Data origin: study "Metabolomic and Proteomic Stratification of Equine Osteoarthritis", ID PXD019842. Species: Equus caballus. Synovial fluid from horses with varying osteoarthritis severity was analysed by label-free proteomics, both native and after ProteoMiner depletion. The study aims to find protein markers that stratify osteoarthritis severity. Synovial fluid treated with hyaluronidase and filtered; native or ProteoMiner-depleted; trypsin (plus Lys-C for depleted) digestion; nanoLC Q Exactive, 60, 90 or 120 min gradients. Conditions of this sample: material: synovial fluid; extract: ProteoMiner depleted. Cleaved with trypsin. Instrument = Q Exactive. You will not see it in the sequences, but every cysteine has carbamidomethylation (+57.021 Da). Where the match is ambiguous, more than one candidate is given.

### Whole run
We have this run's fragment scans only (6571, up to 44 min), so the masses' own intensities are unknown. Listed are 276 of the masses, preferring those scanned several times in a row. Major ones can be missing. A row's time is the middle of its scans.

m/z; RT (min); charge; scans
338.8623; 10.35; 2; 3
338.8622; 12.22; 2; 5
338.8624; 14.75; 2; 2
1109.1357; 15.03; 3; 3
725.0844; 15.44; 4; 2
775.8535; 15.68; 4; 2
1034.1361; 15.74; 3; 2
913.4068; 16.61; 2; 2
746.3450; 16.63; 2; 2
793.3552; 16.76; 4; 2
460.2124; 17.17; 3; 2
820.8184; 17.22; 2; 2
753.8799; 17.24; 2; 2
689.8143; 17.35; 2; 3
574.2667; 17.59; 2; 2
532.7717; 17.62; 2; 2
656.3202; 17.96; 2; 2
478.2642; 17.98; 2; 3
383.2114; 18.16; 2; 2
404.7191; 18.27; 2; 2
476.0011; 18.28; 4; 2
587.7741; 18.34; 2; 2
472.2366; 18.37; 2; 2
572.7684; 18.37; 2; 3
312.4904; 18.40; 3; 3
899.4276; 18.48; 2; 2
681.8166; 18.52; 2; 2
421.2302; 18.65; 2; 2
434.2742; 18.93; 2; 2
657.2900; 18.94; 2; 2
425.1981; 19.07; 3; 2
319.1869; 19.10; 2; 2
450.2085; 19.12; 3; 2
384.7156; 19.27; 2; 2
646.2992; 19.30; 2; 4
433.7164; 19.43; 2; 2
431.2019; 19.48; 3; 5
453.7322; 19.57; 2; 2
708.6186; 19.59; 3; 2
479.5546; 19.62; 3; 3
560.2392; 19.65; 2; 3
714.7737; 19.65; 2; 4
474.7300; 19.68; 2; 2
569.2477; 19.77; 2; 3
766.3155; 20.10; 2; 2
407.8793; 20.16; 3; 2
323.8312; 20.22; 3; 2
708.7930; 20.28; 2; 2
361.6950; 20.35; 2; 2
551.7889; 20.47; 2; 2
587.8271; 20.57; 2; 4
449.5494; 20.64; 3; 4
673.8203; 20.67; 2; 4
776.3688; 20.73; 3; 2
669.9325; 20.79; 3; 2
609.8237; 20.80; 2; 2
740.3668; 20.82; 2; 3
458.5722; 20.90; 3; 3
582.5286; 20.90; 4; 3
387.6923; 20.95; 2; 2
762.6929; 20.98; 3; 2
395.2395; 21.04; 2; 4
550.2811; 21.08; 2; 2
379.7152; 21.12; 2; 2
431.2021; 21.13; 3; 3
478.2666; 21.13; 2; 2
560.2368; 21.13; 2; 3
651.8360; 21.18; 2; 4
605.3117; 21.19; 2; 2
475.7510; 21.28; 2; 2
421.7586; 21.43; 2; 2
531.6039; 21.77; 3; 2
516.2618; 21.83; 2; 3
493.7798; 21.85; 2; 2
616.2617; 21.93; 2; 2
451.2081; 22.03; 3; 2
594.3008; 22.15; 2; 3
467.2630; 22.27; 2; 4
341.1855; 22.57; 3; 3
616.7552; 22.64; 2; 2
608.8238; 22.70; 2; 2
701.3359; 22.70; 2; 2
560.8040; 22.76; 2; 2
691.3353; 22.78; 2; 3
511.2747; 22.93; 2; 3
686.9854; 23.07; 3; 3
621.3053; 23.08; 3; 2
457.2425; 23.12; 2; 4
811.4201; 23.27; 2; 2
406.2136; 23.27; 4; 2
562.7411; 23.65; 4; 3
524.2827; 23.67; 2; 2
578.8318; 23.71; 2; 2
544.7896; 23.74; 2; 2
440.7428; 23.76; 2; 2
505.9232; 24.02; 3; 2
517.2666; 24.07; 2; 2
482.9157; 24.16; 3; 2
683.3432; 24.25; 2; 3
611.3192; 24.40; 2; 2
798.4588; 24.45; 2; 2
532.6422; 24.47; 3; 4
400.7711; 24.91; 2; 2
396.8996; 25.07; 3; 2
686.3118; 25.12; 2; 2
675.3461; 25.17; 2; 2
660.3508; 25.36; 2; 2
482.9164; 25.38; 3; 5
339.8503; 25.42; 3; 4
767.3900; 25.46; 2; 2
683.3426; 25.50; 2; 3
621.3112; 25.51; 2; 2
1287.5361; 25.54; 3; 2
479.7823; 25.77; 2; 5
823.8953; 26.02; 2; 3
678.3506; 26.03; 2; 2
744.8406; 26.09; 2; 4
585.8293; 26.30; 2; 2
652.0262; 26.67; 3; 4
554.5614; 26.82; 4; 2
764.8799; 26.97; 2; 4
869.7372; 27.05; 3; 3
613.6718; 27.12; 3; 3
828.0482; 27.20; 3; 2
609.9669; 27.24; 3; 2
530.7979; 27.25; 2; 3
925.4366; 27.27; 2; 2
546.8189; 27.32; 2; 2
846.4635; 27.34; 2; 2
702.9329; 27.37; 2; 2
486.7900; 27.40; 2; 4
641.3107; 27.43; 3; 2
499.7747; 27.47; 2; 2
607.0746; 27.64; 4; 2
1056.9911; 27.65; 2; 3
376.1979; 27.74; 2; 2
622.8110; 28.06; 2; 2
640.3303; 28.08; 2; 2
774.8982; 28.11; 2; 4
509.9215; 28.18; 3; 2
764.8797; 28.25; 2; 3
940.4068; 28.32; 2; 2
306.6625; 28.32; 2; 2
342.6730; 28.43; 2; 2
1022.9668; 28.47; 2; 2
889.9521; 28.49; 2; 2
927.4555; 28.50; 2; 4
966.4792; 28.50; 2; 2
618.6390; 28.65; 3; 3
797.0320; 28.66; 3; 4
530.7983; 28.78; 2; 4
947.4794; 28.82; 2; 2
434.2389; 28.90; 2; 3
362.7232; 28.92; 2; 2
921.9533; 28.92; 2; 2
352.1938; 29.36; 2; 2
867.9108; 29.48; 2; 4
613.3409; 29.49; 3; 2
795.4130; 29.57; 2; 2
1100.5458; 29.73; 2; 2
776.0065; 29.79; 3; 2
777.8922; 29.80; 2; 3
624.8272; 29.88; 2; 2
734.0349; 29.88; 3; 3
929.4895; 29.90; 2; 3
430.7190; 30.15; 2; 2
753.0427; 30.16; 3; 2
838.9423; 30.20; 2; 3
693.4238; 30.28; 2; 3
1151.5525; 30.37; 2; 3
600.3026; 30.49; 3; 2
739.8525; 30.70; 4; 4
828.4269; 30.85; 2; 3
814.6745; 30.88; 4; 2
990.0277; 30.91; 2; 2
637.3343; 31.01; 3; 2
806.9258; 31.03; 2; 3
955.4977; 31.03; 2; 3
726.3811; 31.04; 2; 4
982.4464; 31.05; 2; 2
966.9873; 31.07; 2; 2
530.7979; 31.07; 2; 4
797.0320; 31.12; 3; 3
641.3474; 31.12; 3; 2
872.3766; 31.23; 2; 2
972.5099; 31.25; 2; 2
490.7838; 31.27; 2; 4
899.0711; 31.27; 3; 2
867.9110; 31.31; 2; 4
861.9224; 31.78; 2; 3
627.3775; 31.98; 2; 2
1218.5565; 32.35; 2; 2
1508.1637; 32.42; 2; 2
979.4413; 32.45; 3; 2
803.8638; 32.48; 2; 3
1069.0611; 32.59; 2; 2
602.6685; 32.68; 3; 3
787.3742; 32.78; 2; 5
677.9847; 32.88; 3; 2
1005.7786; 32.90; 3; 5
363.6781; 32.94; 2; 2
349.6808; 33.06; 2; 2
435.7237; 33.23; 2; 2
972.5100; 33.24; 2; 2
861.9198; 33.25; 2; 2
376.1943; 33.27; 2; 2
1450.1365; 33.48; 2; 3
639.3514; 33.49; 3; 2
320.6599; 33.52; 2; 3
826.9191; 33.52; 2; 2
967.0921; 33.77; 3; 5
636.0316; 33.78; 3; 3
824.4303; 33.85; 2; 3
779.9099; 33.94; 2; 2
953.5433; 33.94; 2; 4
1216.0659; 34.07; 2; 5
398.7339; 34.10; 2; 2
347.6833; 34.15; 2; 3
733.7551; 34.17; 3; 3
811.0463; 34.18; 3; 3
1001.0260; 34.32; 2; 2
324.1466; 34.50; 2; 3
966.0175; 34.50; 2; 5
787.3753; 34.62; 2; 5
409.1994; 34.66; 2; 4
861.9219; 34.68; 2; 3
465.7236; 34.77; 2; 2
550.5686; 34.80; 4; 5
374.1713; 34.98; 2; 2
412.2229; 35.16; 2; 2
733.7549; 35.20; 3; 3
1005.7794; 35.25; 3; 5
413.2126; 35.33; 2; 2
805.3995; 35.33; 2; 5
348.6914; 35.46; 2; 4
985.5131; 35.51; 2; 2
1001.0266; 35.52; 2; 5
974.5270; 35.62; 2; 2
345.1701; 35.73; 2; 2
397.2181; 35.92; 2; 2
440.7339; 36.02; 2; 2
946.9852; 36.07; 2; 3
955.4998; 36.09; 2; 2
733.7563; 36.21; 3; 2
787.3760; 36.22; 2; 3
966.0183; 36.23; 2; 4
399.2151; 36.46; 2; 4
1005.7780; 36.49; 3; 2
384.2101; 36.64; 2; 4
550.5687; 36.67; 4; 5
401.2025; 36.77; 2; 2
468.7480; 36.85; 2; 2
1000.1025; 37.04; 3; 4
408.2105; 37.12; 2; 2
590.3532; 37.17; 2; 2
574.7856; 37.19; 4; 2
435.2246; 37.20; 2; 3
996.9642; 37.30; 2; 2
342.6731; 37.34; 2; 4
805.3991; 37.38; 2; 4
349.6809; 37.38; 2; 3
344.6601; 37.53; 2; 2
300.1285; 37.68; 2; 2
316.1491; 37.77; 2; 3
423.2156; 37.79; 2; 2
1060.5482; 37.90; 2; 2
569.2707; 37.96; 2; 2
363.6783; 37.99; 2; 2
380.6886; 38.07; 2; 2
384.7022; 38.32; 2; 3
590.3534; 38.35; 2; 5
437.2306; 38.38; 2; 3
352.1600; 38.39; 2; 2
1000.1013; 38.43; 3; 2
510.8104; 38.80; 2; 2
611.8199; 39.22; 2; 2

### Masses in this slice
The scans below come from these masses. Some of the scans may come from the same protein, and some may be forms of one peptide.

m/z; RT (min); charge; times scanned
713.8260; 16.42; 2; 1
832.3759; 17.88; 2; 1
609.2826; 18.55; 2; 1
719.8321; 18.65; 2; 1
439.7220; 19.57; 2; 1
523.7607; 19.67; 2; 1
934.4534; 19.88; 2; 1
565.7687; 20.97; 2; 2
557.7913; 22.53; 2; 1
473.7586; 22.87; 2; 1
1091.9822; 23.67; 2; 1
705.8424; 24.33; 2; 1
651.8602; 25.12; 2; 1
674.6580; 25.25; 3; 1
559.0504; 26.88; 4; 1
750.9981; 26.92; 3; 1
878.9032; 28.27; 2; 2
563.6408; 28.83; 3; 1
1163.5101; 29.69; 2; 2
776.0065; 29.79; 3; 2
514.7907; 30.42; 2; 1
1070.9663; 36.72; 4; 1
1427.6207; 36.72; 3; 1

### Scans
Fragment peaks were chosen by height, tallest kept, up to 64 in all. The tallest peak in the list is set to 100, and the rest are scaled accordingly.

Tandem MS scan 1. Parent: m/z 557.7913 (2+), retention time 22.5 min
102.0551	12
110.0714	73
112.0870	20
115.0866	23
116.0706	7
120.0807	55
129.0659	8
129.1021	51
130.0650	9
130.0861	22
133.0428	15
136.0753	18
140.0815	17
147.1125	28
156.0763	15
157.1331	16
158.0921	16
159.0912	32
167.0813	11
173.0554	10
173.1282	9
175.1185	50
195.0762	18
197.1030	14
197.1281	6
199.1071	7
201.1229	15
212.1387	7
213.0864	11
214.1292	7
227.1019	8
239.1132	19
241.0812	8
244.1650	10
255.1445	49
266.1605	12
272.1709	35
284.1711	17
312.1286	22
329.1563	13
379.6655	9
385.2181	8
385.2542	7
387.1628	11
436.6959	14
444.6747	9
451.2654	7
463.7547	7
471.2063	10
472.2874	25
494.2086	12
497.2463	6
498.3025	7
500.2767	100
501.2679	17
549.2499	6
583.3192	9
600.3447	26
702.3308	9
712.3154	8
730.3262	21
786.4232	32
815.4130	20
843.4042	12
Fragment matches: 112.0870 = imm R-NH3, 158.0921 = y1-NH3, 159.0912 = imm W, 173.0554 = b2, 175.1185 = y1, 255.1445 = y2-NH3, 272.1709 = y2, 312.1286 = b3-NH3, 329.1563 = b3, 385.2542 = y3, 472.2874 = y4, 500.2767 = y8++, 583.3192 = y5-NH3, 600.3447 = y5, 702.3308 = a6, 712.3154 = b6-H2O, 730.3262 = b6, 786.4232 = y6, 815.4130 = a7, 843.4042 = b7
Assignment: DGRWQSIPR [99%]

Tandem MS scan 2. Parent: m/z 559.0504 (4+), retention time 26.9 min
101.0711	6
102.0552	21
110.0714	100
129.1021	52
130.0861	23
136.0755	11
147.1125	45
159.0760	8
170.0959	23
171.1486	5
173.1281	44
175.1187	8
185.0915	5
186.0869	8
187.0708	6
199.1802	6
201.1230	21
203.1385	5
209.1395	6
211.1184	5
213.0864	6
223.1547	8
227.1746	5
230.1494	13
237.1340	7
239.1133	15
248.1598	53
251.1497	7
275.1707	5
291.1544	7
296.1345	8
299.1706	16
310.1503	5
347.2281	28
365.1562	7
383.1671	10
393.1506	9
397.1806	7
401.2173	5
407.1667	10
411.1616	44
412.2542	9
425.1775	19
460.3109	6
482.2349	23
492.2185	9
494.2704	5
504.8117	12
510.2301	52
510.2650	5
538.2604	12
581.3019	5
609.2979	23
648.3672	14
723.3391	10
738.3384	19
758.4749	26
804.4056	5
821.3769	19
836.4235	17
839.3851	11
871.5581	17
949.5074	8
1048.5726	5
Fragment matches: 101.0711 = imm Q, 102.0552 = imm E, 110.0714 = imm H, 129.1021 = y1-H2O, 130.0861 = y1-NH3, 147.1125 = y1, 159.0760 = internal GT, 173.1281 = internal TV-CO, 186.0869 = internal GQ, 187.0708 = internal DA, 199.1802 = internal LI-CO, 201.1230 = internal TV, 209.1395 = internal HV-CO, 211.1184 = internal TH-CO, 223.1547 = internal HI-CO, 227.1746 = internal LI, 230.1494 = y2-H2O, 237.1340 = internal HV, 239.1133 = internal TH, 248.1598 = y2, 251.1497 = internal HI, 296.1345 = internal GTH, 299.1706 = internal IGQ, 310.1503 = internal ATH, 347.2281 = y3, 383.1671 = a4, 393.1506 = b4-H2O, 411.1616 = b4, 412.2542 = internal IGQL, 425.1775 = internal DATH, 460.3109 = y4, 482.2349 = a5, 492.2185 = b5-H2O, 504.8117 = y9++, 510.2301 = b5, 581.3019 = a6, 609.2979 = b6, 648.3672 = y12++, 738.3384 = b7, 758.4749 = y7, 821.3769 = b8-H2O, 839.3851 = b8, 871.5581 = y8
Assignment: DGTHVVETVDATHIGQLIVTK [99%]

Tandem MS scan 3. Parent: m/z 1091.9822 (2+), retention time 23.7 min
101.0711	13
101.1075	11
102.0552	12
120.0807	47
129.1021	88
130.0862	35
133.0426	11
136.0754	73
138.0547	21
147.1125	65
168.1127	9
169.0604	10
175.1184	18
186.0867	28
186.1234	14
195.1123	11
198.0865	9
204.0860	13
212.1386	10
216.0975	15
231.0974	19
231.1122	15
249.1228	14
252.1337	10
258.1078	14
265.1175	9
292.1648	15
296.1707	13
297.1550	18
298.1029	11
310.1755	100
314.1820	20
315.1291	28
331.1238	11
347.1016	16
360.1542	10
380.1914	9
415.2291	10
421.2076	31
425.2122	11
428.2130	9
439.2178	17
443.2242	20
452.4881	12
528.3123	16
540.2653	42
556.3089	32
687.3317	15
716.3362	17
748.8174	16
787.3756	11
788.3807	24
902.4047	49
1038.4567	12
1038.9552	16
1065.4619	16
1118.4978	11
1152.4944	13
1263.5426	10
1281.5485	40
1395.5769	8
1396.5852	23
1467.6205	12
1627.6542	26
Fragment matches: 101.0711 = imm Q, 101.1075 = a1, 102.0552 = imm E, 120.0807 = imm F, 129.1021 = y1-H2O, 130.0862 = y1-NH3, 133.0426 = imm C(cam), 136.0754 = imm Y, 147.1125 = y1, 168.1127 = b2-H2O, 186.0867 = internal GQ, 186.1234 = b2, 198.0865 = internal NT-H2O, 216.0975 = internal NT, 231.0974 = internal TE, 231.1122 = internal TF-H2O, 249.1228 = internal TF, 258.1078 = internal QE, 292.1648 = y2-H2O, 296.1707 = b3-H2O, 297.1550 = b3-NH3, 310.1755 = y2, 314.1820 = b3, 315.1291 = internal GQE, 331.1238 = internal SEN, 347.1016 = internal CAD, 415.2291 = a4, 421.2076 = y3-H2O, 425.2122 = b4-H2O, 428.2130 = internal GQEL, 439.2178 = y3, 443.2242 = b4, 528.3123 = a5, 540.2653 = y4, 556.3089 = b5, 687.3317 = y5, 716.3362 = b6, 748.8174 = b13++, 787.3756 = b7, 788.3807 = y6, 902.4047 = b8, 1065.4619 = b9, 1118.4978 = y9, 1152.4944 = b10, 1281.5485 = b11, 1395.5769 = b12, 1396.5852 = y11, 1467.6205 = y12, 1627.6542 = y13
Assignment: KGQELCADYSENTFTEYK [98%]

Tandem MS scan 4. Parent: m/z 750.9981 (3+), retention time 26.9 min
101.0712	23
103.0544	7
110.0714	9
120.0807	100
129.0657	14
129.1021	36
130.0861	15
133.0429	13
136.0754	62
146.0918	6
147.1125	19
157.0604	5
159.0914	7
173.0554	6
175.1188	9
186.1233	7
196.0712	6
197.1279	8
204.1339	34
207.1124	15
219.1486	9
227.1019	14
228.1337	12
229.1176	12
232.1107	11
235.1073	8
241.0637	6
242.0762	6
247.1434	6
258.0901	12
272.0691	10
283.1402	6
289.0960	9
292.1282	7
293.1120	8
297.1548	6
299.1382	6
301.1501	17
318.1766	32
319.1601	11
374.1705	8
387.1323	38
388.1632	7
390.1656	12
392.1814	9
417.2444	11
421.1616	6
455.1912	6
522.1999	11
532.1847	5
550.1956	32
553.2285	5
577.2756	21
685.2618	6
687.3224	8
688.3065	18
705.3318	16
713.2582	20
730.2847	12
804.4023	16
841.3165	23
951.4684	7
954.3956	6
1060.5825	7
Fragment matches: 101.0712 = imm Q, 120.0807 = imm F, 129.1021 = y1-H2O, 130.0861 = y1-NH3, 133.0429 = a1, 136.0754 = imm Y, 147.1125 = y1, 173.0554 = internal DG, 186.1233 = y2-H2O, 204.1339 = y2, 207.1124 = internal SF-CO, 219.1486 = internal FV-CO, 227.1019 = internal PE, 228.1337 = internal VQ, 229.1176 = internal LD, 235.1073 = internal SF, 247.1434 = internal FV, 258.0901 = b2, 289.0960 = internal QC, 292.1282 = internal YQ, 293.1120 = internal EY, 301.1501 = y3-NH3, 318.1766 = y3, 387.1323 = b3, 388.1632 = internal VQC, 390.1656 = internal PEY, 417.2444 = y4, 455.1912 = internal YYQ, 522.1999 = a4, 532.1847 = b4-H2O, 550.1956 = b4, 553.2285 = internal PEYY, 577.2756 = y5, 685.2618 = a5, 688.3065 = y6-NH3, 705.3318 = y6, 713.2582 = b5, 804.4023 = y7, 841.3165 = b6, 951.4684 = y8, 954.3956 = b7
Assignment: CPEYYQLDGSSFVQCVNGK [75%]

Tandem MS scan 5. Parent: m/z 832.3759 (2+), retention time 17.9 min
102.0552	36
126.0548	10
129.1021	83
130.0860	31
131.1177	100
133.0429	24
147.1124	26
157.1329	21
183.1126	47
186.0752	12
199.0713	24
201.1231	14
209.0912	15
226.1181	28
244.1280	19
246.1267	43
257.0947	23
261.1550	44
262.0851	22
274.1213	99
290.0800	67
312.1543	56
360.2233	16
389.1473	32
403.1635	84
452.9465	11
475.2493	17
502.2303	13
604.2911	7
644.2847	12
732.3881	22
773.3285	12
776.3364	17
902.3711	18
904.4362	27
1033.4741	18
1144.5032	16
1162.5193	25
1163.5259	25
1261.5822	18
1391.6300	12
Fragment matches: 102.0552 = imm E, 129.1021 = y1-H2O, 130.0860 = y1-NH3, 133.0429 = imm C(cam), 147.1124 = y1, 244.1280 = y2-NH3, 246.1267 = a2, 261.1550 = y2, 262.0851 = internal CE-CO, 274.1213 = b2, 290.0800 = internal CE, 360.2233 = y3, 389.1473 = internal CEV, 403.1635 = b3, 475.2493 = y4, 502.2303 = b4, 604.2911 = y5, 732.3881 = y6, 904.4362 = y8, 1033.4741 = y9, 1144.5032 = y10-H2O, 1162.5193 = y10, 1163.5259 = y10 isotope, 1261.5822 = y11
Assignment: LCEVEEGDKEDVNK [99%]

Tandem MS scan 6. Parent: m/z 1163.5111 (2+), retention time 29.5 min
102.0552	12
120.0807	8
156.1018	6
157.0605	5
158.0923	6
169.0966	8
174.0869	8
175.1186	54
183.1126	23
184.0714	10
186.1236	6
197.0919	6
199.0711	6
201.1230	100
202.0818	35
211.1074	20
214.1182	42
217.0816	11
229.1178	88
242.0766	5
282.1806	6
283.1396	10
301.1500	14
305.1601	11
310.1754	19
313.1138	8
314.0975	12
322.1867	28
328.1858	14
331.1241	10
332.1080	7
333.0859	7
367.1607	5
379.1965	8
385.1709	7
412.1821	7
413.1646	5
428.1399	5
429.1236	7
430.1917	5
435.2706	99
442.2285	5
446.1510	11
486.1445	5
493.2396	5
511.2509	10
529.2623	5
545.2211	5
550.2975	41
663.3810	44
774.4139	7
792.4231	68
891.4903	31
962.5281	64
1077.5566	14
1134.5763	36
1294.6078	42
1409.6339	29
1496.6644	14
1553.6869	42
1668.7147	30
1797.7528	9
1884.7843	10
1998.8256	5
Fragment matches: 102.0552 = a1, 120.0807 = imm F, 158.0923 = y1-NH3, 174.0869 = internal NS-CO, 175.1186 = y1, 184.0714 = internal NS-H2O, 186.1236 = internal VN-CO, 199.0711 = internal SE-H2O, 201.1230 = a2, 202.0818 = internal NS, 211.1074 = b2-H2O, 214.1182 = internal VN, 217.0816 = internal SE, 229.1178 = b2, 283.1396 = internal VNS-H2O, 301.1500 = internal VNS, 305.1601 = y2-NH3, 310.1754 = b3-H2O, 313.1138 = internal NSE-H2O, 314.0975 = internal SED-H2O, 322.1867 = y2, 328.1858 = b3, 331.1241 = internal NSE, 332.1080 = internal SED, 333.0859 = internal DCG, 430.1917 = internal VNSE, 435.2706 = y3, 442.2285 = b4, 446.1510 = internal NSED, 511.2509 = b5-H2O, 529.2623 = b5, 550.2975 = y4, 663.3810 = y5, 774.4139 = y6-H2O, 792.4231 = y6, 891.4903 = y7, 962.5281 = y8, 1077.5566 = y9, 1134.5763 = y10, 1294.6078 = y11, 1409.6339 = y12, 1496.6644 = y13, 1553.6869 = y14, 1668.7147 = y15, 1797.7528 = y16, 1884.7843 = y17, 1998.8256 = y18
Assignment: EVVNSEDGSDCGDAVELDLFR [99%]

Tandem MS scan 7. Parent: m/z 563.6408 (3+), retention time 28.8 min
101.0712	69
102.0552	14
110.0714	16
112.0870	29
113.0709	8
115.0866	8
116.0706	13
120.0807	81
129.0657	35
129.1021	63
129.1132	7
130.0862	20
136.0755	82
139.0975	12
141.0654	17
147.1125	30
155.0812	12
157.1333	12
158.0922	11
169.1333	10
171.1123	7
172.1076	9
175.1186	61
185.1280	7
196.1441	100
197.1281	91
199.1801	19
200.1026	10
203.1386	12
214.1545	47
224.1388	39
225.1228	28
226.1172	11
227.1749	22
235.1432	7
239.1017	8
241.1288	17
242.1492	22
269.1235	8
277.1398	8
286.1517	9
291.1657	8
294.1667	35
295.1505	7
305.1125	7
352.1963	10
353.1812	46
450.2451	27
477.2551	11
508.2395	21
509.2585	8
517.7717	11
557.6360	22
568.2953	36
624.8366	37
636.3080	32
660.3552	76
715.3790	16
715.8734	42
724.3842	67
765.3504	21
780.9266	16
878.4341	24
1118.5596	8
Fragment matches: 101.0712 = a1, 102.0552 = imm E, 112.0870 = imm R-NH3, 120.0807 = imm F, 129.1132 = imm R, 157.1333 = internal AL-CO, 158.0922 = y1-NH3, 172.1076 = internal QA-CO, 175.1186 = y1, 185.1280 = internal AL, 200.1026 = internal QA, 214.1545 = a2, 224.1388 = b2-H2O, 225.1228 = b2-NH3, 242.1492 = b2, 286.1517 = y2-NH3, 352.1963 = b3-H2O, 353.1812 = b3-NH3, 450.2451 = y3, 509.2585 = y8-NH3++, 517.7717 = y8++, 557.6360 = precursor-H2O+++, 568.2953 = y9++, 624.8366 = y10++, 636.3080 = y5, 660.3552 = y11++, 715.3790 = y12-H2O++, 715.8734 = y12-NH3++, 724.3842 = y12++, 765.3504 = y6, 780.9266 = y13++, 878.4341 = y7, 1118.5596 = y9-NH3
Assignment: QLQALTRLEGEFQR [99%]

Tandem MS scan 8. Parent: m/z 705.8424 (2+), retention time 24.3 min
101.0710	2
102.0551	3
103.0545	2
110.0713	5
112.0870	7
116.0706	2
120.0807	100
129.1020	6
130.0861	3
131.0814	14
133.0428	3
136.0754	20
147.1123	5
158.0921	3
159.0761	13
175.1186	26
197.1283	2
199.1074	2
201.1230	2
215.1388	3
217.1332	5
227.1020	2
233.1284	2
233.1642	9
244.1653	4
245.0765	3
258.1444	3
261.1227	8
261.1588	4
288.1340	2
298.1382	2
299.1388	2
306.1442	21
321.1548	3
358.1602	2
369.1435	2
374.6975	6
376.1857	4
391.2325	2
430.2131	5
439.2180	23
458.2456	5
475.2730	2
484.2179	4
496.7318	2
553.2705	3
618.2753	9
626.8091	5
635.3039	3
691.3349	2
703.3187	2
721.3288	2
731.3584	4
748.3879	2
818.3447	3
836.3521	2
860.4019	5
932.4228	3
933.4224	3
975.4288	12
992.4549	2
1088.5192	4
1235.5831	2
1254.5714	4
Fragment matches: 102.0551 = imm E, 112.0870 = imm R-NH3, 120.0807 = imm F, 131.0814 = a2, 133.0428 = imm C(cam), 158.0921 = y1-NH3, 159.0761 = b2, 175.1186 = y1, 233.1642 = internal FI-CO, 245.0765 = internal DE, 261.1588 = internal FI, 288.1340 = b3-H2O, 306.1442 = b3, 358.1602 = internal IDE, 374.6975 = y6++, 376.1857 = internal FID, 430.2131 = y7-H2O++, 439.2180 = y7++, 458.2456 = y4-NH3, 475.2730 = y4, 496.7318 = y8++, 553.2705 = y9++, 618.2753 = y5-NH3, 626.8091 = y10++, 635.3039 = y5, 731.3584 = y6-NH3, 748.3879 = y6, 860.4019 = y7-NH3, 975.4288 = b9-H2O, 992.4549 = y8, 1088.5192 = y9-NH3, 1235.5831 = y10-NH3
Assignment: SAFIDELCGSRR [98%]

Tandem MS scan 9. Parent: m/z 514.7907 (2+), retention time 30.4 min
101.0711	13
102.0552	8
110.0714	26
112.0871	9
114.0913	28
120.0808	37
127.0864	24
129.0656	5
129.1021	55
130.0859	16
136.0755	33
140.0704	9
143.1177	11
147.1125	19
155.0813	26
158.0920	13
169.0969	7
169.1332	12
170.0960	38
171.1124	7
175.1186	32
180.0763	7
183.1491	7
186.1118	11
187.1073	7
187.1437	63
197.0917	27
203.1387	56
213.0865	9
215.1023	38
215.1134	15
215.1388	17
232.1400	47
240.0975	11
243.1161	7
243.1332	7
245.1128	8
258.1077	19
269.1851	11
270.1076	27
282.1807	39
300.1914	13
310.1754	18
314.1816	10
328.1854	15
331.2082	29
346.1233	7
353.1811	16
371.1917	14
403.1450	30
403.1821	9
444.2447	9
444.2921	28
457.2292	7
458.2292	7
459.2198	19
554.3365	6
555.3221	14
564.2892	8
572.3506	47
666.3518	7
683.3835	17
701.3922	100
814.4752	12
Fragment matches: 101.0711 = imm Q, 102.0552 = imm E, 112.0871 = imm R-NH3, 158.0920 = y1-NH3, 175.1186 = y1, 187.1073 = a2, 197.0917 = b2-H2O, 215.1023 = b2, 215.1134 = y2-NH3, 232.1400 = y2, 300.1914 = a3, 310.1754 = b3-H2O, 314.1816 = y3-NH3, 328.1854 = b3, 331.2082 = y3, 353.1811 = internal IEQ-H2O, 371.1917 = internal IEQ, 444.2921 = y4, 457.2292 = b4, 555.3221 = y5-NH3, 572.3506 = y5, 683.3835 = y6-H2O, 701.3922 = y6, 814.4752 = y7
Assignment: (+42.01)-ATIEQLVGR [99%]

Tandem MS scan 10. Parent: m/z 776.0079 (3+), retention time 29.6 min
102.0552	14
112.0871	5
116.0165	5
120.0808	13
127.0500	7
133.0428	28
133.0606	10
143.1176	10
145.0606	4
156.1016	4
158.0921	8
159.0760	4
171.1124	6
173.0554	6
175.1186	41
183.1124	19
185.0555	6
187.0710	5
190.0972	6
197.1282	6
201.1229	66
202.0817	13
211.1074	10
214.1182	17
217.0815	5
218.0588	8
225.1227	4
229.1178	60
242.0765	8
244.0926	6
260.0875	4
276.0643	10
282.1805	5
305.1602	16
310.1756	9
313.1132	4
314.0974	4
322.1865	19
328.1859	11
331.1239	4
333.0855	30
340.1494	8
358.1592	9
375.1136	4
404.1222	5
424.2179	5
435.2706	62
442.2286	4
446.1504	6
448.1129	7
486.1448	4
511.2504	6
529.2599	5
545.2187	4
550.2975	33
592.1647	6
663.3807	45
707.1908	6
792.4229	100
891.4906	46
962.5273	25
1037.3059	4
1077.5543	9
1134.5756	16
The same neutral mass as scan 6, at another charge and at about the same time. Recurring here: that scan's y3, y4, y5, y6, y7, y8, y9 and y10.
Fragment matches: 102.0552 = a1, 112.0871 = imm R-NH3, 120.0808 = imm F, 127.0500 = internal GS-H2O, 133.0428 = imm C(cam), 143.1176 = internal AV-CO, 145.0606 = internal GS, 158.0921 = y1-NH3, 159.0760 = internal DA-CO, 171.1124 = internal AV, 173.0554 = internal DG, 175.1186 = y1, 187.0710 = internal DA, 201.1229 = a2, 202.0817 = internal NS, 211.1074 = b2-H2O, 214.1182 = internal VN, 217.0815 = internal SE, 218.0588 = internal CG, 229.1178 = b2, 242.0765 = internal DGS-H2O, 244.0926 = internal GDA, 260.0875 = internal DGS, 276.0643 = internal DC, 305.1602 = y2-NH3, 310.1756 = b3-H2O, 313.1132 = internal NSE-H2O, 322.1865 = y2, 328.1859 = b3, 331.1239 = internal NSE, 333.0855 = internal DCG, 340.1494 = internal ELD-H2O, 358.1592 = internal ELD, 375.1136 = internal DGSD, 404.1222 = internal CGDA, 424.2179 = b4-H2O, 435.2706 = y3, 442.2286 = b4, 446.1504 = internal NSED, 448.1129 = internal DCGD, 511.2504 = b5-H2O, 529.2599 = b5, 550.2975 = y4, 663.3807 = y5, 792.4229 = y6, 891.4906 = y7, 962.5273 = y8, 1077.5543 = y9, 1134.5756 = y10
Assignment: EVVNSEDGSDCGDAVELDLFR [99%]

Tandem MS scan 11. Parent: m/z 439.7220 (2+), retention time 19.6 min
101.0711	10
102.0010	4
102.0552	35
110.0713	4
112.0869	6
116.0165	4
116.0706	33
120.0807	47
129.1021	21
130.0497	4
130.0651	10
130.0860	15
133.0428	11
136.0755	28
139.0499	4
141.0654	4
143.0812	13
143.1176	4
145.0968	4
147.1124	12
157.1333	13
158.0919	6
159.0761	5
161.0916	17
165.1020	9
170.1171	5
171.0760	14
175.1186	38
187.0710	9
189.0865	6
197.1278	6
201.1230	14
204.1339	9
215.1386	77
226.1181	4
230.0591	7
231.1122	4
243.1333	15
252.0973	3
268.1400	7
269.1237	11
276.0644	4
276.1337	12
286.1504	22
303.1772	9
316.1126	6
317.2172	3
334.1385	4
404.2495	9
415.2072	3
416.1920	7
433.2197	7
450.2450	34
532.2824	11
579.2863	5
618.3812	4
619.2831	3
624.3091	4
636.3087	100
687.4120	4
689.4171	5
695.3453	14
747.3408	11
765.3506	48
Against scan 7, this peptide measures about 810.47 Da lighter. The peaks in common include scan 7's y1, y3, y5 and y6.
Fragment matches: 101.0711 = imm Q, 102.0552 = imm E, 112.0869 = imm R-NH3, 120.0807 = imm F, 158.0919 = y1-NH3, 159.0761 = internal EG-CO, 175.1186 = y1, 187.0710 = internal EG, 215.1386 = a2, 243.1333 = b2, 276.1337 = internal FQ, 286.1504 = y2-NH3, 303.1772 = y2, 316.1126 = internal EGE, 334.1385 = internal GEF, 433.2197 = y3-NH3, 450.2450 = y3, 579.2863 = y4, 619.2831 = y5-NH3, 636.3087 = y5, 747.3408 = y6-H2O, 765.3506 = y6
Assignment: LEGEFQR [99%]

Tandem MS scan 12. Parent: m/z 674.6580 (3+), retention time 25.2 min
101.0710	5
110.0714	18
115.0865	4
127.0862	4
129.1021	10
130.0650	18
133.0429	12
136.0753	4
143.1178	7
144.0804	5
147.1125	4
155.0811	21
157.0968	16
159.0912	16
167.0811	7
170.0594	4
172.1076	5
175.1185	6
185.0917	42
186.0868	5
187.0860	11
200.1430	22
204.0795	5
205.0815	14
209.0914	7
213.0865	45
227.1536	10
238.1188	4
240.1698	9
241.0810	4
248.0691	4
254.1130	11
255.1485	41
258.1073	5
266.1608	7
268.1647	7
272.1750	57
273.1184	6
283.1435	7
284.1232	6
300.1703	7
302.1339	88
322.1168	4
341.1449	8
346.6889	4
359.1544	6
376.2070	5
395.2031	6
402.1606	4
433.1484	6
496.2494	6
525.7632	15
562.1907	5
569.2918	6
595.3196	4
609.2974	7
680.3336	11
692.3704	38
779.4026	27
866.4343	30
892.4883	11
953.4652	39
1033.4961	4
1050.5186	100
Fragment matches: 101.0710 = imm Q, 110.0714 = imm H, 133.0429 = imm C(cam), 205.0815 = y2, 266.1608 = b2, 268.1647 = internal PGL, 273.1184 = internal SGQ, 284.1232 = y3-H2O, 302.1339 = y3, 395.2031 = b3, 402.1606 = internal SGQE, 433.1484 = internal CSGQ, 569.2918 = y6, 609.2974 = b5, 680.3336 = b6, 779.4026 = b7, 892.4883 = b8
Assignment: HKEDVAVICSGQEPGLPDA [98%]
Apparently also in the isolation window: WLPSSSPVTGYR (2+, m/z 675.35): 175.1185 = y1, 300.1703 = b2, 496.2494 = y4, 595.3196 = y5, 692.3704 = y6, 866.4343 = y8, 953.4652 = y9, 1050.5186 = y10

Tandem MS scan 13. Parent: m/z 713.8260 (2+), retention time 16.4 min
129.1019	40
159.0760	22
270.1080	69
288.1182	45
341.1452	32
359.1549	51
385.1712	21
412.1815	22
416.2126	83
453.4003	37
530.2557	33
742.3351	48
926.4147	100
Fragment matches: 129.1019 = y1-H2O, 159.0760 = b2, 270.1080 = b3-H2O, 288.1182 = b3, 341.1452 = b4-H2O, 359.1549 = b4, 412.1815 = b5-H2O, 416.2126 = y4, 530.2557 = y5, 742.3351 = y7, 926.4147 = y9
Assignment: ASEAAAPSPDNPGDK [99%]

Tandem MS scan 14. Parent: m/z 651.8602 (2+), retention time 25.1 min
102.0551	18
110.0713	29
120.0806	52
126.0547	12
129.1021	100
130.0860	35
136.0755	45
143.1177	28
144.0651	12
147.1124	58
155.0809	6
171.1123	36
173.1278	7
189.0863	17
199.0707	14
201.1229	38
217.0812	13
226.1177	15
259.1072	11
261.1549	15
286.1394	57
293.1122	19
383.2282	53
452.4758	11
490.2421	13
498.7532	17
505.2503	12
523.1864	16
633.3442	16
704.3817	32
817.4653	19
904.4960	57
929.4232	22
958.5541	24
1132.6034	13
Fragment matches: 129.1021 = y1-H2O, 130.0860 = y1-NH3, 143.1177 = a2, 147.1124 = y1, 171.1123 = b2, 286.1394 = b3, 633.3442 = y5, 704.3817 = y6, 817.4653 = y7, 904.4960 = y8, 1132.6034 = y10
Assignment: VADISLASWGRK [99%]

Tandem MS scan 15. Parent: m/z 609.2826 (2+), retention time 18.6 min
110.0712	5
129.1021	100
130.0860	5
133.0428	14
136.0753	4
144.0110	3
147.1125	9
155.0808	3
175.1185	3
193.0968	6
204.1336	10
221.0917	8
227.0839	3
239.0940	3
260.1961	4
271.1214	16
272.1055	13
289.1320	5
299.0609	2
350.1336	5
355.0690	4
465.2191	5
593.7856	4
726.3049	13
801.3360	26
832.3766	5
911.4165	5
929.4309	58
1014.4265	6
Fragment matches: 129.1021 = y1-H2O, 130.0860 = y1-NH3, 133.0428 = a1, 136.0753 = imm Y, 147.1125 = y1, 155.0808 = internal PG, 193.0968 = internal GY-CO, 204.1336 = y2, 221.0917 = internal GY, 271.1214 = b2-H2O, 272.1055 = b2-NH3, 289.1320 = b2, 465.2191 = y9++, 832.3766 = y8, 911.4165 = y9-H2O, 929.4309 = y9, 1014.4265 = b9
Assignment: CKPGYVTADGK with a sodium ion in place of a proton (+21.982 Da) (unlocalised) [40%]

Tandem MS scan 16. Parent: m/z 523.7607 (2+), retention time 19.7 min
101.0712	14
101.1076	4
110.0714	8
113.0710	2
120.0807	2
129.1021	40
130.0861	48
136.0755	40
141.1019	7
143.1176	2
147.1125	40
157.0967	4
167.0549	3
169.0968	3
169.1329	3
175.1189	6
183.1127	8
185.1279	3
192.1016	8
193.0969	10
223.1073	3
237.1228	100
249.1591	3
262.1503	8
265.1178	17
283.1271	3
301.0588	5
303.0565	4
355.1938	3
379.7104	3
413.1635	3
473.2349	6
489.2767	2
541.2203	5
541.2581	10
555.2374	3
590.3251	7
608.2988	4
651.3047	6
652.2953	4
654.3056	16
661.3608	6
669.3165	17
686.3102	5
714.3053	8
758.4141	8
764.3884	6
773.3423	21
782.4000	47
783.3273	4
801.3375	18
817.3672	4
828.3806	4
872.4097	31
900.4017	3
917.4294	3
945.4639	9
Fragment matches: 101.0712 = imm Q, 101.1076 = imm K, 129.1021 = y1-H2O, 130.0861 = y1-NH3, 136.0755 = imm Y, 147.1125 = y1, 237.1228 = a2, 265.1178 = b2, 473.2349 = y8++, 541.2581 = y5, 651.3047 = y6-H2O, 652.2953 = y6-NH3, 669.3165 = y6, 686.3102 = a6, 714.3053 = b6, 764.3884 = y7-H2O, 773.3423 = a7, 782.4000 = y7, 783.3273 = b7-H2O, 801.3375 = b7, 872.4097 = a8, 900.4017 = b8, 945.4639 = y8
Assignment: TYLQGESVK with a sodium ion in place of a proton (+21.982 Da) (unlocalised) [90%]

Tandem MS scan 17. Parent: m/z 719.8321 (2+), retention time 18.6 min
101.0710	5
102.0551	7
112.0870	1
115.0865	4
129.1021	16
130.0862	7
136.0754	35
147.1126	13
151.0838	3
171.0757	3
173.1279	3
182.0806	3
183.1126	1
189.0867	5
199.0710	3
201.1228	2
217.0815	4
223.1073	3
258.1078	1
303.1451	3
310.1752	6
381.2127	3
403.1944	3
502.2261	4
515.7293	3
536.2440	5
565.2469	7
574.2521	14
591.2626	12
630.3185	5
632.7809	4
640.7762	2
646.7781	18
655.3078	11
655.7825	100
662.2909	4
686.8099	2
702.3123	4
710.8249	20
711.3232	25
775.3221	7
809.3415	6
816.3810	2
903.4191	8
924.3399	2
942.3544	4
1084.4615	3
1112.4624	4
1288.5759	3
Fragment matches: none
Assignment: unassigned

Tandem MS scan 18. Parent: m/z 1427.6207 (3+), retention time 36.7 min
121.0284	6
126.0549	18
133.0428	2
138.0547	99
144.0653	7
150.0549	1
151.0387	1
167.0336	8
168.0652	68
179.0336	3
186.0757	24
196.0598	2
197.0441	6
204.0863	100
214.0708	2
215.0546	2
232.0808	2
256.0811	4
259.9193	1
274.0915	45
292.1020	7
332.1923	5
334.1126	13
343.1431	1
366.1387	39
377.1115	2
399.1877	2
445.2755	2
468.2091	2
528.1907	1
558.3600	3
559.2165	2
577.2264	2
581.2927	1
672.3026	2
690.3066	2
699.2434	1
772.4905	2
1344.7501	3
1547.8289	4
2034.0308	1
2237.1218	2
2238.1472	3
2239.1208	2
Fragment matches: none
Assignment: none found

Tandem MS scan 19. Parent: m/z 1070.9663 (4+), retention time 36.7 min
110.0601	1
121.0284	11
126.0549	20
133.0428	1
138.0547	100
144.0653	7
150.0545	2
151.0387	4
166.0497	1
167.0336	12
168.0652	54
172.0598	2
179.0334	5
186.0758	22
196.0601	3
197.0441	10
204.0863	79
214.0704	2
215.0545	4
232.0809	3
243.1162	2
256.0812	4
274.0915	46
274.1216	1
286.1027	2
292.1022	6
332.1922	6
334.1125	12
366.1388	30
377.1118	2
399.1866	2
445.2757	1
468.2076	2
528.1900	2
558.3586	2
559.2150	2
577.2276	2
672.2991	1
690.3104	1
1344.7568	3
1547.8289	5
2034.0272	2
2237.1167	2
Fragment matches: none
Assignment: no peptide assigned

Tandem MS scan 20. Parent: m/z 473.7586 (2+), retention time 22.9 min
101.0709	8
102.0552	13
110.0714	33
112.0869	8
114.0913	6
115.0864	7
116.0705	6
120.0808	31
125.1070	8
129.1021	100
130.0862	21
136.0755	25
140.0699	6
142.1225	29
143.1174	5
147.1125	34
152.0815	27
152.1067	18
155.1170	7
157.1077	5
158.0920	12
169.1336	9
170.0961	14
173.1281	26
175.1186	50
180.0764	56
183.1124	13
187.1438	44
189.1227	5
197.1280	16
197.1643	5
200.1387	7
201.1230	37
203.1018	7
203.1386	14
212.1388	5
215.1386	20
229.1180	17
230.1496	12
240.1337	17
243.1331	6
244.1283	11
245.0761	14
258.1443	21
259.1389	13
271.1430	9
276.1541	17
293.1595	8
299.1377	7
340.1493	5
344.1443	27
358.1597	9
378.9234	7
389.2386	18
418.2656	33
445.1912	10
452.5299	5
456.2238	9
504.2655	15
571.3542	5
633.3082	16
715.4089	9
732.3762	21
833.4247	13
Fragment matches: 102.0552 = imm E, 129.1021 = y1-H2O, 130.0862 = y1-NH3, 147.1125 = y1, 187.1438 = a2, 197.1280 = b2-H2O, 215.1386 = b2, 258.1443 = y2-H2O, 276.1541 = y2, 340.1493 = internal EDL-H2O, 344.1443 = internal VED, 358.1597 = internal EDL, 389.2386 = y3, 445.1912 = internal TVED, 504.2655 = y4, 633.3082 = y5, 732.3762 = y6, 833.4247 = y7
Assignment: LTVEDLEK [99%]

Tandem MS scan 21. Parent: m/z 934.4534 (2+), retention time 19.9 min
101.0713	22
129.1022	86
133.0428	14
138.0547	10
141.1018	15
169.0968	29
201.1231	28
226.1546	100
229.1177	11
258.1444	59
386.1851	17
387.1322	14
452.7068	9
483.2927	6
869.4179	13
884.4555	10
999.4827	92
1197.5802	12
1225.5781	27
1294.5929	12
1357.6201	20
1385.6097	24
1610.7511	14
Fragment matches: 101.0713 = imm Q, 133.0428 = imm C(cam), 141.1018 = internal PA-CO, 169.0968 = internal PA, 201.1231 = a2, 226.1546 = internal PK, 229.1177 = b2, 258.1444 = y3, 386.1851 = internal CPK, 387.1322 = internal PEC, 483.2927 = y5, 869.4179 = y8, 884.4555 = b8, 999.4827 = b9, 1197.5802 = a11, 1225.5781 = b11, 1357.6201 = a12, 1385.6097 = b12, 1610.7511 = b14
Assignment: DLQTAQRADPECPKPAA [90%]

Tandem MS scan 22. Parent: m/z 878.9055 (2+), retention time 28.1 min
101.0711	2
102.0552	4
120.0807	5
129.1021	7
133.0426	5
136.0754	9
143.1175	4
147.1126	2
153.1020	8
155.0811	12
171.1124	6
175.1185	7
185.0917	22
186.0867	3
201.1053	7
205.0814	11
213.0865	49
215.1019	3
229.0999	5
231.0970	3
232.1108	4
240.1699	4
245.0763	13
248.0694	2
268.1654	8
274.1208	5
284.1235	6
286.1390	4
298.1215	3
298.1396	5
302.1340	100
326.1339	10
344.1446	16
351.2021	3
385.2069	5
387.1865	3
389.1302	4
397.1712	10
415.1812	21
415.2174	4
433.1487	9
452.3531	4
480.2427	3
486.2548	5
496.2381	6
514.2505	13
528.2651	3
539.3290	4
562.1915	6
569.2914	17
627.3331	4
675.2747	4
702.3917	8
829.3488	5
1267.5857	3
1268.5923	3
Against scan 12, the neutral mass is about 265.16 Da lighter. Recurring here: scan 12's y2, y3 and y6. Shifted by that mass: scan 12's b5 to 344.1446 (b3 here), b6 to 415.1812 (b4 here), b7 to 514.2505 (b5 here), b8 to 627.3331 (b6 here).
Fragment matches: 101.0711 = imm Q, 102.0552 = a1, 133.0426 = imm C(cam), 143.1175 = internal VA-CO, 155.0811 = internal PG, 171.1124 = internal VA, 185.0917 = internal PD-CO, 186.0867 = internal GQ, 205.0814 = y2, 213.0865 = internal PD, 215.1019 = internal DV, 245.0763 = b2, 248.0694 = internal CS, 268.1654 = internal PGL, 274.1208 = internal IC, 284.1235 = y3-H2O, 286.1390 = internal DVA, 302.1340 = y3, 326.1339 = b3-H2O, 344.1446 = b3, 385.2069 = internal DVAV, 387.1865 = a4, 397.1712 = b4-H2O, 415.1812 = b4, 415.2174 = y4, 433.1487 = internal CSGQ, 480.2427 = internal PGLPD, 486.2548 = a5, 496.2381 = b5-H2O, 514.2505 = b5, 569.2914 = y6, 627.3331 = b6
Assignment: EDVAVICSGQEPGLPDA [99%]

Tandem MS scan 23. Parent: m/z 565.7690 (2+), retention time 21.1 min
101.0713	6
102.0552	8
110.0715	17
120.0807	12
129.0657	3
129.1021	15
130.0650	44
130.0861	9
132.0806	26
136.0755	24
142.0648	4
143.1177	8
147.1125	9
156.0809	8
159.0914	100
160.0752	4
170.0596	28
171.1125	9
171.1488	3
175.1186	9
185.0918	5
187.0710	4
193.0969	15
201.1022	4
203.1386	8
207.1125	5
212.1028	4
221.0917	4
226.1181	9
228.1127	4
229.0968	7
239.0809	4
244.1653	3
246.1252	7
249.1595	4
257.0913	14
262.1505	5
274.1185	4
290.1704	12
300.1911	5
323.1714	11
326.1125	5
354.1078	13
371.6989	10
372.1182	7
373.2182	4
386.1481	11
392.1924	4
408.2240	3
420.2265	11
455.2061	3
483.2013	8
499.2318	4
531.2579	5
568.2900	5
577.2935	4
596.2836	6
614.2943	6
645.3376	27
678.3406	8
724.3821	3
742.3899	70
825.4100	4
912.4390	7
Fragment matches: 101.0713 = imm Q, 129.1021 = y1-H2O, 130.0861 = y1-NH3, 147.1125 = y1, 159.0914 = imm W, 246.1252 = a2, 274.1185 = b2, 323.1714 = y5++, 371.6989 = y6++, 386.1481 = internal PQC, 420.2265 = y3, 483.2013 = internal PPQC, 499.2318 = internal PQCI, 531.2579 = y4-NH3, 596.2836 = internal PPQCI, 645.3376 = y5, 742.3899 = y6
Assignment: WSDPPQCIK [99%]

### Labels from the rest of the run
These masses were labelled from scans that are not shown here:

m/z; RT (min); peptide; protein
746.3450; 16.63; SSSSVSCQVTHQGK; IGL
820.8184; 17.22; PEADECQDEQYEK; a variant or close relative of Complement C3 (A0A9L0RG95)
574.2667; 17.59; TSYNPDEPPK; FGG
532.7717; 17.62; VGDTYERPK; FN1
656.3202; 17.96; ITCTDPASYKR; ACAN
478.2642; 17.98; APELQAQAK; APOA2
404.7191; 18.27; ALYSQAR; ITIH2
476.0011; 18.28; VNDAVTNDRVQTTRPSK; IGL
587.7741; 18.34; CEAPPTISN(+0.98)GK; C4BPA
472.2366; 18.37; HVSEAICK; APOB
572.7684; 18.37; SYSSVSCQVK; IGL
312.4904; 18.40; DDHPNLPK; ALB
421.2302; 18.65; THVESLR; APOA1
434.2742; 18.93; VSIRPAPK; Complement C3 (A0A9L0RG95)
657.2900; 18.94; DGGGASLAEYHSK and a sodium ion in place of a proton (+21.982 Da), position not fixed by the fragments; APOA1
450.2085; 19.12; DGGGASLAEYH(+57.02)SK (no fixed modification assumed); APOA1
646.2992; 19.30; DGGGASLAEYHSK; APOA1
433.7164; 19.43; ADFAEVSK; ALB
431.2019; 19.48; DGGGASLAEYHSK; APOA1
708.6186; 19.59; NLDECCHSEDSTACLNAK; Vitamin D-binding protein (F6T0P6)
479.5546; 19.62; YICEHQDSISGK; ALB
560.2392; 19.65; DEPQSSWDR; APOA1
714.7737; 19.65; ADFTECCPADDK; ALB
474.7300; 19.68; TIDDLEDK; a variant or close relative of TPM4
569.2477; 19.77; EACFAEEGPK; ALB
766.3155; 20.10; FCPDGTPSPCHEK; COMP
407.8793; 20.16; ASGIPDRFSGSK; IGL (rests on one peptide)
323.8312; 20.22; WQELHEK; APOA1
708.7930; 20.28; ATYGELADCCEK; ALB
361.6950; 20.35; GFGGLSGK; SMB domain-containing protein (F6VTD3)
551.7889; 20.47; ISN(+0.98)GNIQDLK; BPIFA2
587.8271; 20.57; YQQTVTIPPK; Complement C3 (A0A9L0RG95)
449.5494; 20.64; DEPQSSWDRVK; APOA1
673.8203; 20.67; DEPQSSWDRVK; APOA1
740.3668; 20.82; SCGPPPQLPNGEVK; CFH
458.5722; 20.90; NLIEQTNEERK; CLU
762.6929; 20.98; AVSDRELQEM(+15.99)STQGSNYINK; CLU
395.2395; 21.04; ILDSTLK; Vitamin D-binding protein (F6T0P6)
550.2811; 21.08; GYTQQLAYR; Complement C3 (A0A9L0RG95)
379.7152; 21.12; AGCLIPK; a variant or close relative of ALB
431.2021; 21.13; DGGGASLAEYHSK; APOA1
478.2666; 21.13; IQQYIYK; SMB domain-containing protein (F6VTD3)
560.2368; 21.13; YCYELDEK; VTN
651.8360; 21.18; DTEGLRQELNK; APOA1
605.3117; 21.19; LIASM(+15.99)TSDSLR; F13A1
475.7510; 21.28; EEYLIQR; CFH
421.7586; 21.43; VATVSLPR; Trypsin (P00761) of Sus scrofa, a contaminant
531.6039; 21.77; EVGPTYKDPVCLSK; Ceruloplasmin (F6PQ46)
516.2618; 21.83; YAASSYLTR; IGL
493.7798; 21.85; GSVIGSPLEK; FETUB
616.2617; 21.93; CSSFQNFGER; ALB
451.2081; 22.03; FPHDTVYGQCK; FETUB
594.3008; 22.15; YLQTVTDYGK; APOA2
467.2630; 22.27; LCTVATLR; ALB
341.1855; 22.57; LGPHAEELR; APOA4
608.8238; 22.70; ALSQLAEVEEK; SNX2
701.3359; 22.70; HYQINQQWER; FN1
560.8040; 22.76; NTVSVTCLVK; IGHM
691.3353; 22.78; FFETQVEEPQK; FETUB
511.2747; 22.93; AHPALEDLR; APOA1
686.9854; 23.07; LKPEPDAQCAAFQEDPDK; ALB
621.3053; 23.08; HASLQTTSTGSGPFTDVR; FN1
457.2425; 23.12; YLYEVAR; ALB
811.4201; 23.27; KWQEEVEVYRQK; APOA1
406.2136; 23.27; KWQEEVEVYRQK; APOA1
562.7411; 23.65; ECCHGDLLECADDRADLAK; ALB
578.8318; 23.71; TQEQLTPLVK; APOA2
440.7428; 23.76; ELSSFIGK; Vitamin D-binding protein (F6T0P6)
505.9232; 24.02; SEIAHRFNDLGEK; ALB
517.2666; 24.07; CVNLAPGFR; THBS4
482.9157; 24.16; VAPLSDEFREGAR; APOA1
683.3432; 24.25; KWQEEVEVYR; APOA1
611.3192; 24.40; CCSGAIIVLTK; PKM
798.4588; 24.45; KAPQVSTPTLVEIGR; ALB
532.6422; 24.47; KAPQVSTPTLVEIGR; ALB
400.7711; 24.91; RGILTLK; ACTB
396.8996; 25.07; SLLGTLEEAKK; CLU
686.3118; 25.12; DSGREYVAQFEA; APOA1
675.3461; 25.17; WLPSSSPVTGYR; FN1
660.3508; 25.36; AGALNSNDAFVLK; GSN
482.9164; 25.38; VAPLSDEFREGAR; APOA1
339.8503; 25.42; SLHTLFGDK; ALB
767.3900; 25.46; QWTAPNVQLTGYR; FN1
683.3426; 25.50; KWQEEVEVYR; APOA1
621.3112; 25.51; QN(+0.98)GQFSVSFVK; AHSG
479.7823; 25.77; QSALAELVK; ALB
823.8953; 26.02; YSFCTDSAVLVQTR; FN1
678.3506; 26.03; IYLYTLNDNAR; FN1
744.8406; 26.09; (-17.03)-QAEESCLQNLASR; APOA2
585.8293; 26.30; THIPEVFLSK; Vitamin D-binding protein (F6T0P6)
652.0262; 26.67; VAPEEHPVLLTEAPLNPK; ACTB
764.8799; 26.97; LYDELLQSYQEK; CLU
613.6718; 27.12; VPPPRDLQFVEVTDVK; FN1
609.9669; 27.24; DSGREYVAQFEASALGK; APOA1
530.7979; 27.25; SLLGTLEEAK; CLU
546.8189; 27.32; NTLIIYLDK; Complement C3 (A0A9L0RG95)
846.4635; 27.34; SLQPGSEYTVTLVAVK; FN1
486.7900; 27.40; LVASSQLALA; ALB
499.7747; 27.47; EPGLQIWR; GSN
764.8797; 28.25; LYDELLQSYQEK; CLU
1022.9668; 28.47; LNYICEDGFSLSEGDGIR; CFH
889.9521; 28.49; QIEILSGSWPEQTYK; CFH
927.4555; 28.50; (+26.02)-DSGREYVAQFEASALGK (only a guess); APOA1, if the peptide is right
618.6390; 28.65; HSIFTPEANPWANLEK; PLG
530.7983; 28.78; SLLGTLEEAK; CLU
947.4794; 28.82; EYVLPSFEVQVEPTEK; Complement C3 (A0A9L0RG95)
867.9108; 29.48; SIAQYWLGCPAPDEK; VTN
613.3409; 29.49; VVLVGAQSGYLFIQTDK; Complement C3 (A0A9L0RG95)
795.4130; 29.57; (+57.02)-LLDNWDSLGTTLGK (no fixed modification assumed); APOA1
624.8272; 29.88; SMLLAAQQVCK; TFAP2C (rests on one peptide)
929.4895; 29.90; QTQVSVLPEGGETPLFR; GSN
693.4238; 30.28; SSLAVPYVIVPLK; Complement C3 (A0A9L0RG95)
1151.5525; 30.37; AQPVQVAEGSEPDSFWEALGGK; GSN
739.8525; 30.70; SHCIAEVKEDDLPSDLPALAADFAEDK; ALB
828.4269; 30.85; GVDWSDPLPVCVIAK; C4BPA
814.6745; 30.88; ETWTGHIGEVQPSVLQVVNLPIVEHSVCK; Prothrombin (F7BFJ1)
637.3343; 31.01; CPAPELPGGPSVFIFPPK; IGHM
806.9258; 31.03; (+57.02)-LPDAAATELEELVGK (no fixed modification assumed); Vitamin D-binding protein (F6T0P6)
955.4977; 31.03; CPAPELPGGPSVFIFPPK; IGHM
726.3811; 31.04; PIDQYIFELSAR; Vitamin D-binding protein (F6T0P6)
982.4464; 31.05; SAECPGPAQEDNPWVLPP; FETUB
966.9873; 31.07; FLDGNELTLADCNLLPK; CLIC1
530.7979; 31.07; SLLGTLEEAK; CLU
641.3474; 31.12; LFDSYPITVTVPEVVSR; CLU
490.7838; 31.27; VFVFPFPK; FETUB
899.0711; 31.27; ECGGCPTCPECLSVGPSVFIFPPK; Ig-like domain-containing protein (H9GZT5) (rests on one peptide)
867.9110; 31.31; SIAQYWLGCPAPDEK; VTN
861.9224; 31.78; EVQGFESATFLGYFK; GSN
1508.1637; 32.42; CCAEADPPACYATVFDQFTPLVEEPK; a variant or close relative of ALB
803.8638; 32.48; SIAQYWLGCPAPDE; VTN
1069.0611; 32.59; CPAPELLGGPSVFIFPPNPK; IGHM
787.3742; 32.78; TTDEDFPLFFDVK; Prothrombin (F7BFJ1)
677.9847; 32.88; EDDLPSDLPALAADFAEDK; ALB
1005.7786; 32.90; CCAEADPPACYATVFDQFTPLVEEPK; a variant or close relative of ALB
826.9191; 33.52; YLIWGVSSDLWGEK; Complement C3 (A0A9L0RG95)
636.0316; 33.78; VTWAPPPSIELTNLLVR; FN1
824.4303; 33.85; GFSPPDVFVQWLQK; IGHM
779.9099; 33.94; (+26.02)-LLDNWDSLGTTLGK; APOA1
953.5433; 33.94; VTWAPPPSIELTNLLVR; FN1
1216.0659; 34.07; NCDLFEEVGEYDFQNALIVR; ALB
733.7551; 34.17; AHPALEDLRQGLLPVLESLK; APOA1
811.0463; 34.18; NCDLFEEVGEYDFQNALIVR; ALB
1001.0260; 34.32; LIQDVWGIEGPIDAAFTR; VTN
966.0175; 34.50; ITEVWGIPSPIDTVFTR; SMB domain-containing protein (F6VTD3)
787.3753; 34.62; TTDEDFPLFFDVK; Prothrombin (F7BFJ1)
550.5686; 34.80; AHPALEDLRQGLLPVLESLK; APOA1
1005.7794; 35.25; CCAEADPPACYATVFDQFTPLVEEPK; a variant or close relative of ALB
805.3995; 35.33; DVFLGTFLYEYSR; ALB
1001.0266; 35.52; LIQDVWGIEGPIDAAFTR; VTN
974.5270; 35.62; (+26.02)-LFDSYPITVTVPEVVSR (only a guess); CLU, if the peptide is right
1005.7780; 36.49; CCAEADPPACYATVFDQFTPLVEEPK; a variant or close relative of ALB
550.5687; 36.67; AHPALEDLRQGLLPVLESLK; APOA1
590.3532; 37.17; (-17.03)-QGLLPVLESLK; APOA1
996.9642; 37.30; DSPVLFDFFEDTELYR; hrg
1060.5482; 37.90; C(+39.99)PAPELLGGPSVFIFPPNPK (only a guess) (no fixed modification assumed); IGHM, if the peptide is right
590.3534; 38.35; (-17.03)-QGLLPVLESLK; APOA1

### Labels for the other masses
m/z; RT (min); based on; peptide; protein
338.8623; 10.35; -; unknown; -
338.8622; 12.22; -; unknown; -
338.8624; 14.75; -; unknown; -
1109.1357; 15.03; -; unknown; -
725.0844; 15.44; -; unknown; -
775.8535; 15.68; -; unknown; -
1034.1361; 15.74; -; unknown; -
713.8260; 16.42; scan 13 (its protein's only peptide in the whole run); ASEAAAPSPDNPGDK; TNS3 (rests on one peptide)
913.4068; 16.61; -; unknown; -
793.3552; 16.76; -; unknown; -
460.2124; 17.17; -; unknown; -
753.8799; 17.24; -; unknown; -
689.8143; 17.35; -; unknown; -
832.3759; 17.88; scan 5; LCEVEEGDKEDVNK; ALDH1A1
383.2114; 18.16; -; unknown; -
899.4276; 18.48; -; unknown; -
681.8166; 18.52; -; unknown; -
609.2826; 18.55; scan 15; CKPGYVTADGK plus a sodium ion in place of a proton (+21.982 Da), site not determined (only a guess); CFH, if the peptide is right
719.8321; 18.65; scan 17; unknown; -
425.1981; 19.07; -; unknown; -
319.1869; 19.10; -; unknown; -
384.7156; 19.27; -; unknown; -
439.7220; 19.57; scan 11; LEGEFQR; ECM1
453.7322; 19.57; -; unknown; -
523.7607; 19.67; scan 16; TYLQGESVK, carrying a sodium ion in place of a proton (+21.982 Da) at an undetermined site; CFH
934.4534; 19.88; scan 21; DLQTAQRADPECPKPAA; Complement C3 (A0A9L0RG95)
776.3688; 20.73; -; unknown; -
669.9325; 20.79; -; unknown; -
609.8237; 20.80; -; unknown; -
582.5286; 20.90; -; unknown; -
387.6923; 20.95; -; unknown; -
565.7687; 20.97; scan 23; WSDPPQCIK; CFH
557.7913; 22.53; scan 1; DGRWQSIPR; CFH
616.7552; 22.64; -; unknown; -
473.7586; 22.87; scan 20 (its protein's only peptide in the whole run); LTVEDLEK; MAPRE1 (rests on one peptide)
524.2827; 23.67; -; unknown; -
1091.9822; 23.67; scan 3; KGQELCADYSENTFTEYK; Vitamin D-binding protein (F6T0P6)
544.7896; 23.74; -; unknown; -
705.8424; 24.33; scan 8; SAFIDELCGSRR; ECM1
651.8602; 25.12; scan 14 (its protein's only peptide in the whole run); VADISLASWGRK; Adenosylhomocysteinase (F6VIG9) (rests on one peptide)
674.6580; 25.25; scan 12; HKEDVAVICSGQEPGLPDA; CD5L
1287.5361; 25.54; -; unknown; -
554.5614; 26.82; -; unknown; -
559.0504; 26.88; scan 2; DGTHVVETVDATHIGQLIVTK; F13A1
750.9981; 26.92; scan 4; CPEYYQLDGSSFVQCVNGK (uncertain); -
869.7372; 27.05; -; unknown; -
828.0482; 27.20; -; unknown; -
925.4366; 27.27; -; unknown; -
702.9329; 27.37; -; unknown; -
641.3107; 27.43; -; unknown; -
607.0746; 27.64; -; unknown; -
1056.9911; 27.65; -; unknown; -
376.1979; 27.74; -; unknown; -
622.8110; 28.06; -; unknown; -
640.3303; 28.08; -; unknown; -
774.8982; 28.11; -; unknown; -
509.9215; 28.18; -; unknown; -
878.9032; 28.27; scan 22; EDVAVICSGQEPGLPDA; CD5L
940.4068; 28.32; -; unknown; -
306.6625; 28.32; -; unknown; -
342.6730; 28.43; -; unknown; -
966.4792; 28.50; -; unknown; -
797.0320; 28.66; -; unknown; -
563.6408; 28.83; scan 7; QLQALTRLEGEFQR; ECM1
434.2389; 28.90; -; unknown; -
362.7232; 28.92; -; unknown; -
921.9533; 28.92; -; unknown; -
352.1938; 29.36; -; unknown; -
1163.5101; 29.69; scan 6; EVVNSEDGSDCGDAVELDLFR; FGA
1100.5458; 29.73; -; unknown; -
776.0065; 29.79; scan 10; EVVNSEDGSDCGDAVELDLFR; FGA
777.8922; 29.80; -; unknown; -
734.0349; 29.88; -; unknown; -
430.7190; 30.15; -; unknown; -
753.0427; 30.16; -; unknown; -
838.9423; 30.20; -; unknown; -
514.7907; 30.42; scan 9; (+42.01)-ATIEQLVGR; FABP5
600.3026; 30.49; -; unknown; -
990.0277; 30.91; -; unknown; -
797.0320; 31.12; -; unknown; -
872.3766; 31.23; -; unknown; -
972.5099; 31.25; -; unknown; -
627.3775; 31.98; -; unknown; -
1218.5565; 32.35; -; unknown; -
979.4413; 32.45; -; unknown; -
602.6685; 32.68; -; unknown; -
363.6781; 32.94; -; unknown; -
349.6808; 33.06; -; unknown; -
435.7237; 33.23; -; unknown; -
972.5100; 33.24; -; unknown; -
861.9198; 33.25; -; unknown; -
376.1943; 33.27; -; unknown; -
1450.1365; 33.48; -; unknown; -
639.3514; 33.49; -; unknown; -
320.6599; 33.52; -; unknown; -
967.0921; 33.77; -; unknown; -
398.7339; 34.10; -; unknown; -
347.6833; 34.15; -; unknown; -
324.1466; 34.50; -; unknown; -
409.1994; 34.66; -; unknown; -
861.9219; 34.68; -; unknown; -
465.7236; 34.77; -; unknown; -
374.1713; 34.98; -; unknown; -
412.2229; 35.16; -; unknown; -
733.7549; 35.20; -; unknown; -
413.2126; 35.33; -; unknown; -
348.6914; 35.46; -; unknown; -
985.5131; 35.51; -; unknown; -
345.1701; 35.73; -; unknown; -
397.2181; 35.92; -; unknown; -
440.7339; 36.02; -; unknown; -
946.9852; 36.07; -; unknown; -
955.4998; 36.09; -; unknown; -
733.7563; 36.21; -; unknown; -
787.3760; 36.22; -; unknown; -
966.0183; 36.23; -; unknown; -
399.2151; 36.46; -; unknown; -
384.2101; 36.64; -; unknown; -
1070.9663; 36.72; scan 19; unknown; -
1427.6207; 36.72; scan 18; unknown; -
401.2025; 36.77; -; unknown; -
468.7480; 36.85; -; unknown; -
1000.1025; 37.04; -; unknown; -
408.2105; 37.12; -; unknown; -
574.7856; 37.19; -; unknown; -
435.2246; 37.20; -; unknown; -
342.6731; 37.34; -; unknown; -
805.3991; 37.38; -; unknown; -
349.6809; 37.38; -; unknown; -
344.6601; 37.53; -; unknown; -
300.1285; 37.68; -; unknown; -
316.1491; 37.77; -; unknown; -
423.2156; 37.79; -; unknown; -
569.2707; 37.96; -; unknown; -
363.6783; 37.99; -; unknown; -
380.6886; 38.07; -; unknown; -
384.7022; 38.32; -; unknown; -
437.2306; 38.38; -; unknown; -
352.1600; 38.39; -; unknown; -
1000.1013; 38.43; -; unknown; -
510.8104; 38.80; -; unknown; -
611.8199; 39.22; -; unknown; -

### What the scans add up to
- Scans 1, 16 and 23: 3 peptides of Complement factor H (CFH, F7E3H8). These scans cover residues 413-421, 861-869 and 992-1000 of its 1192 residues. Scan 15 may belong here too.
- Scans 7, 8 and 11: 3 peptides of Extracellular matrix protein 1 (ECM1, F6QYS3). These scans cover residues 356-369 and 488-499 of its 562 residues.
- Scans 12 and 22: 2 peptides of CD5 molecule like (CD5L, A0A9L0TP99). These scans cover residues 371-389 of its 389 residues.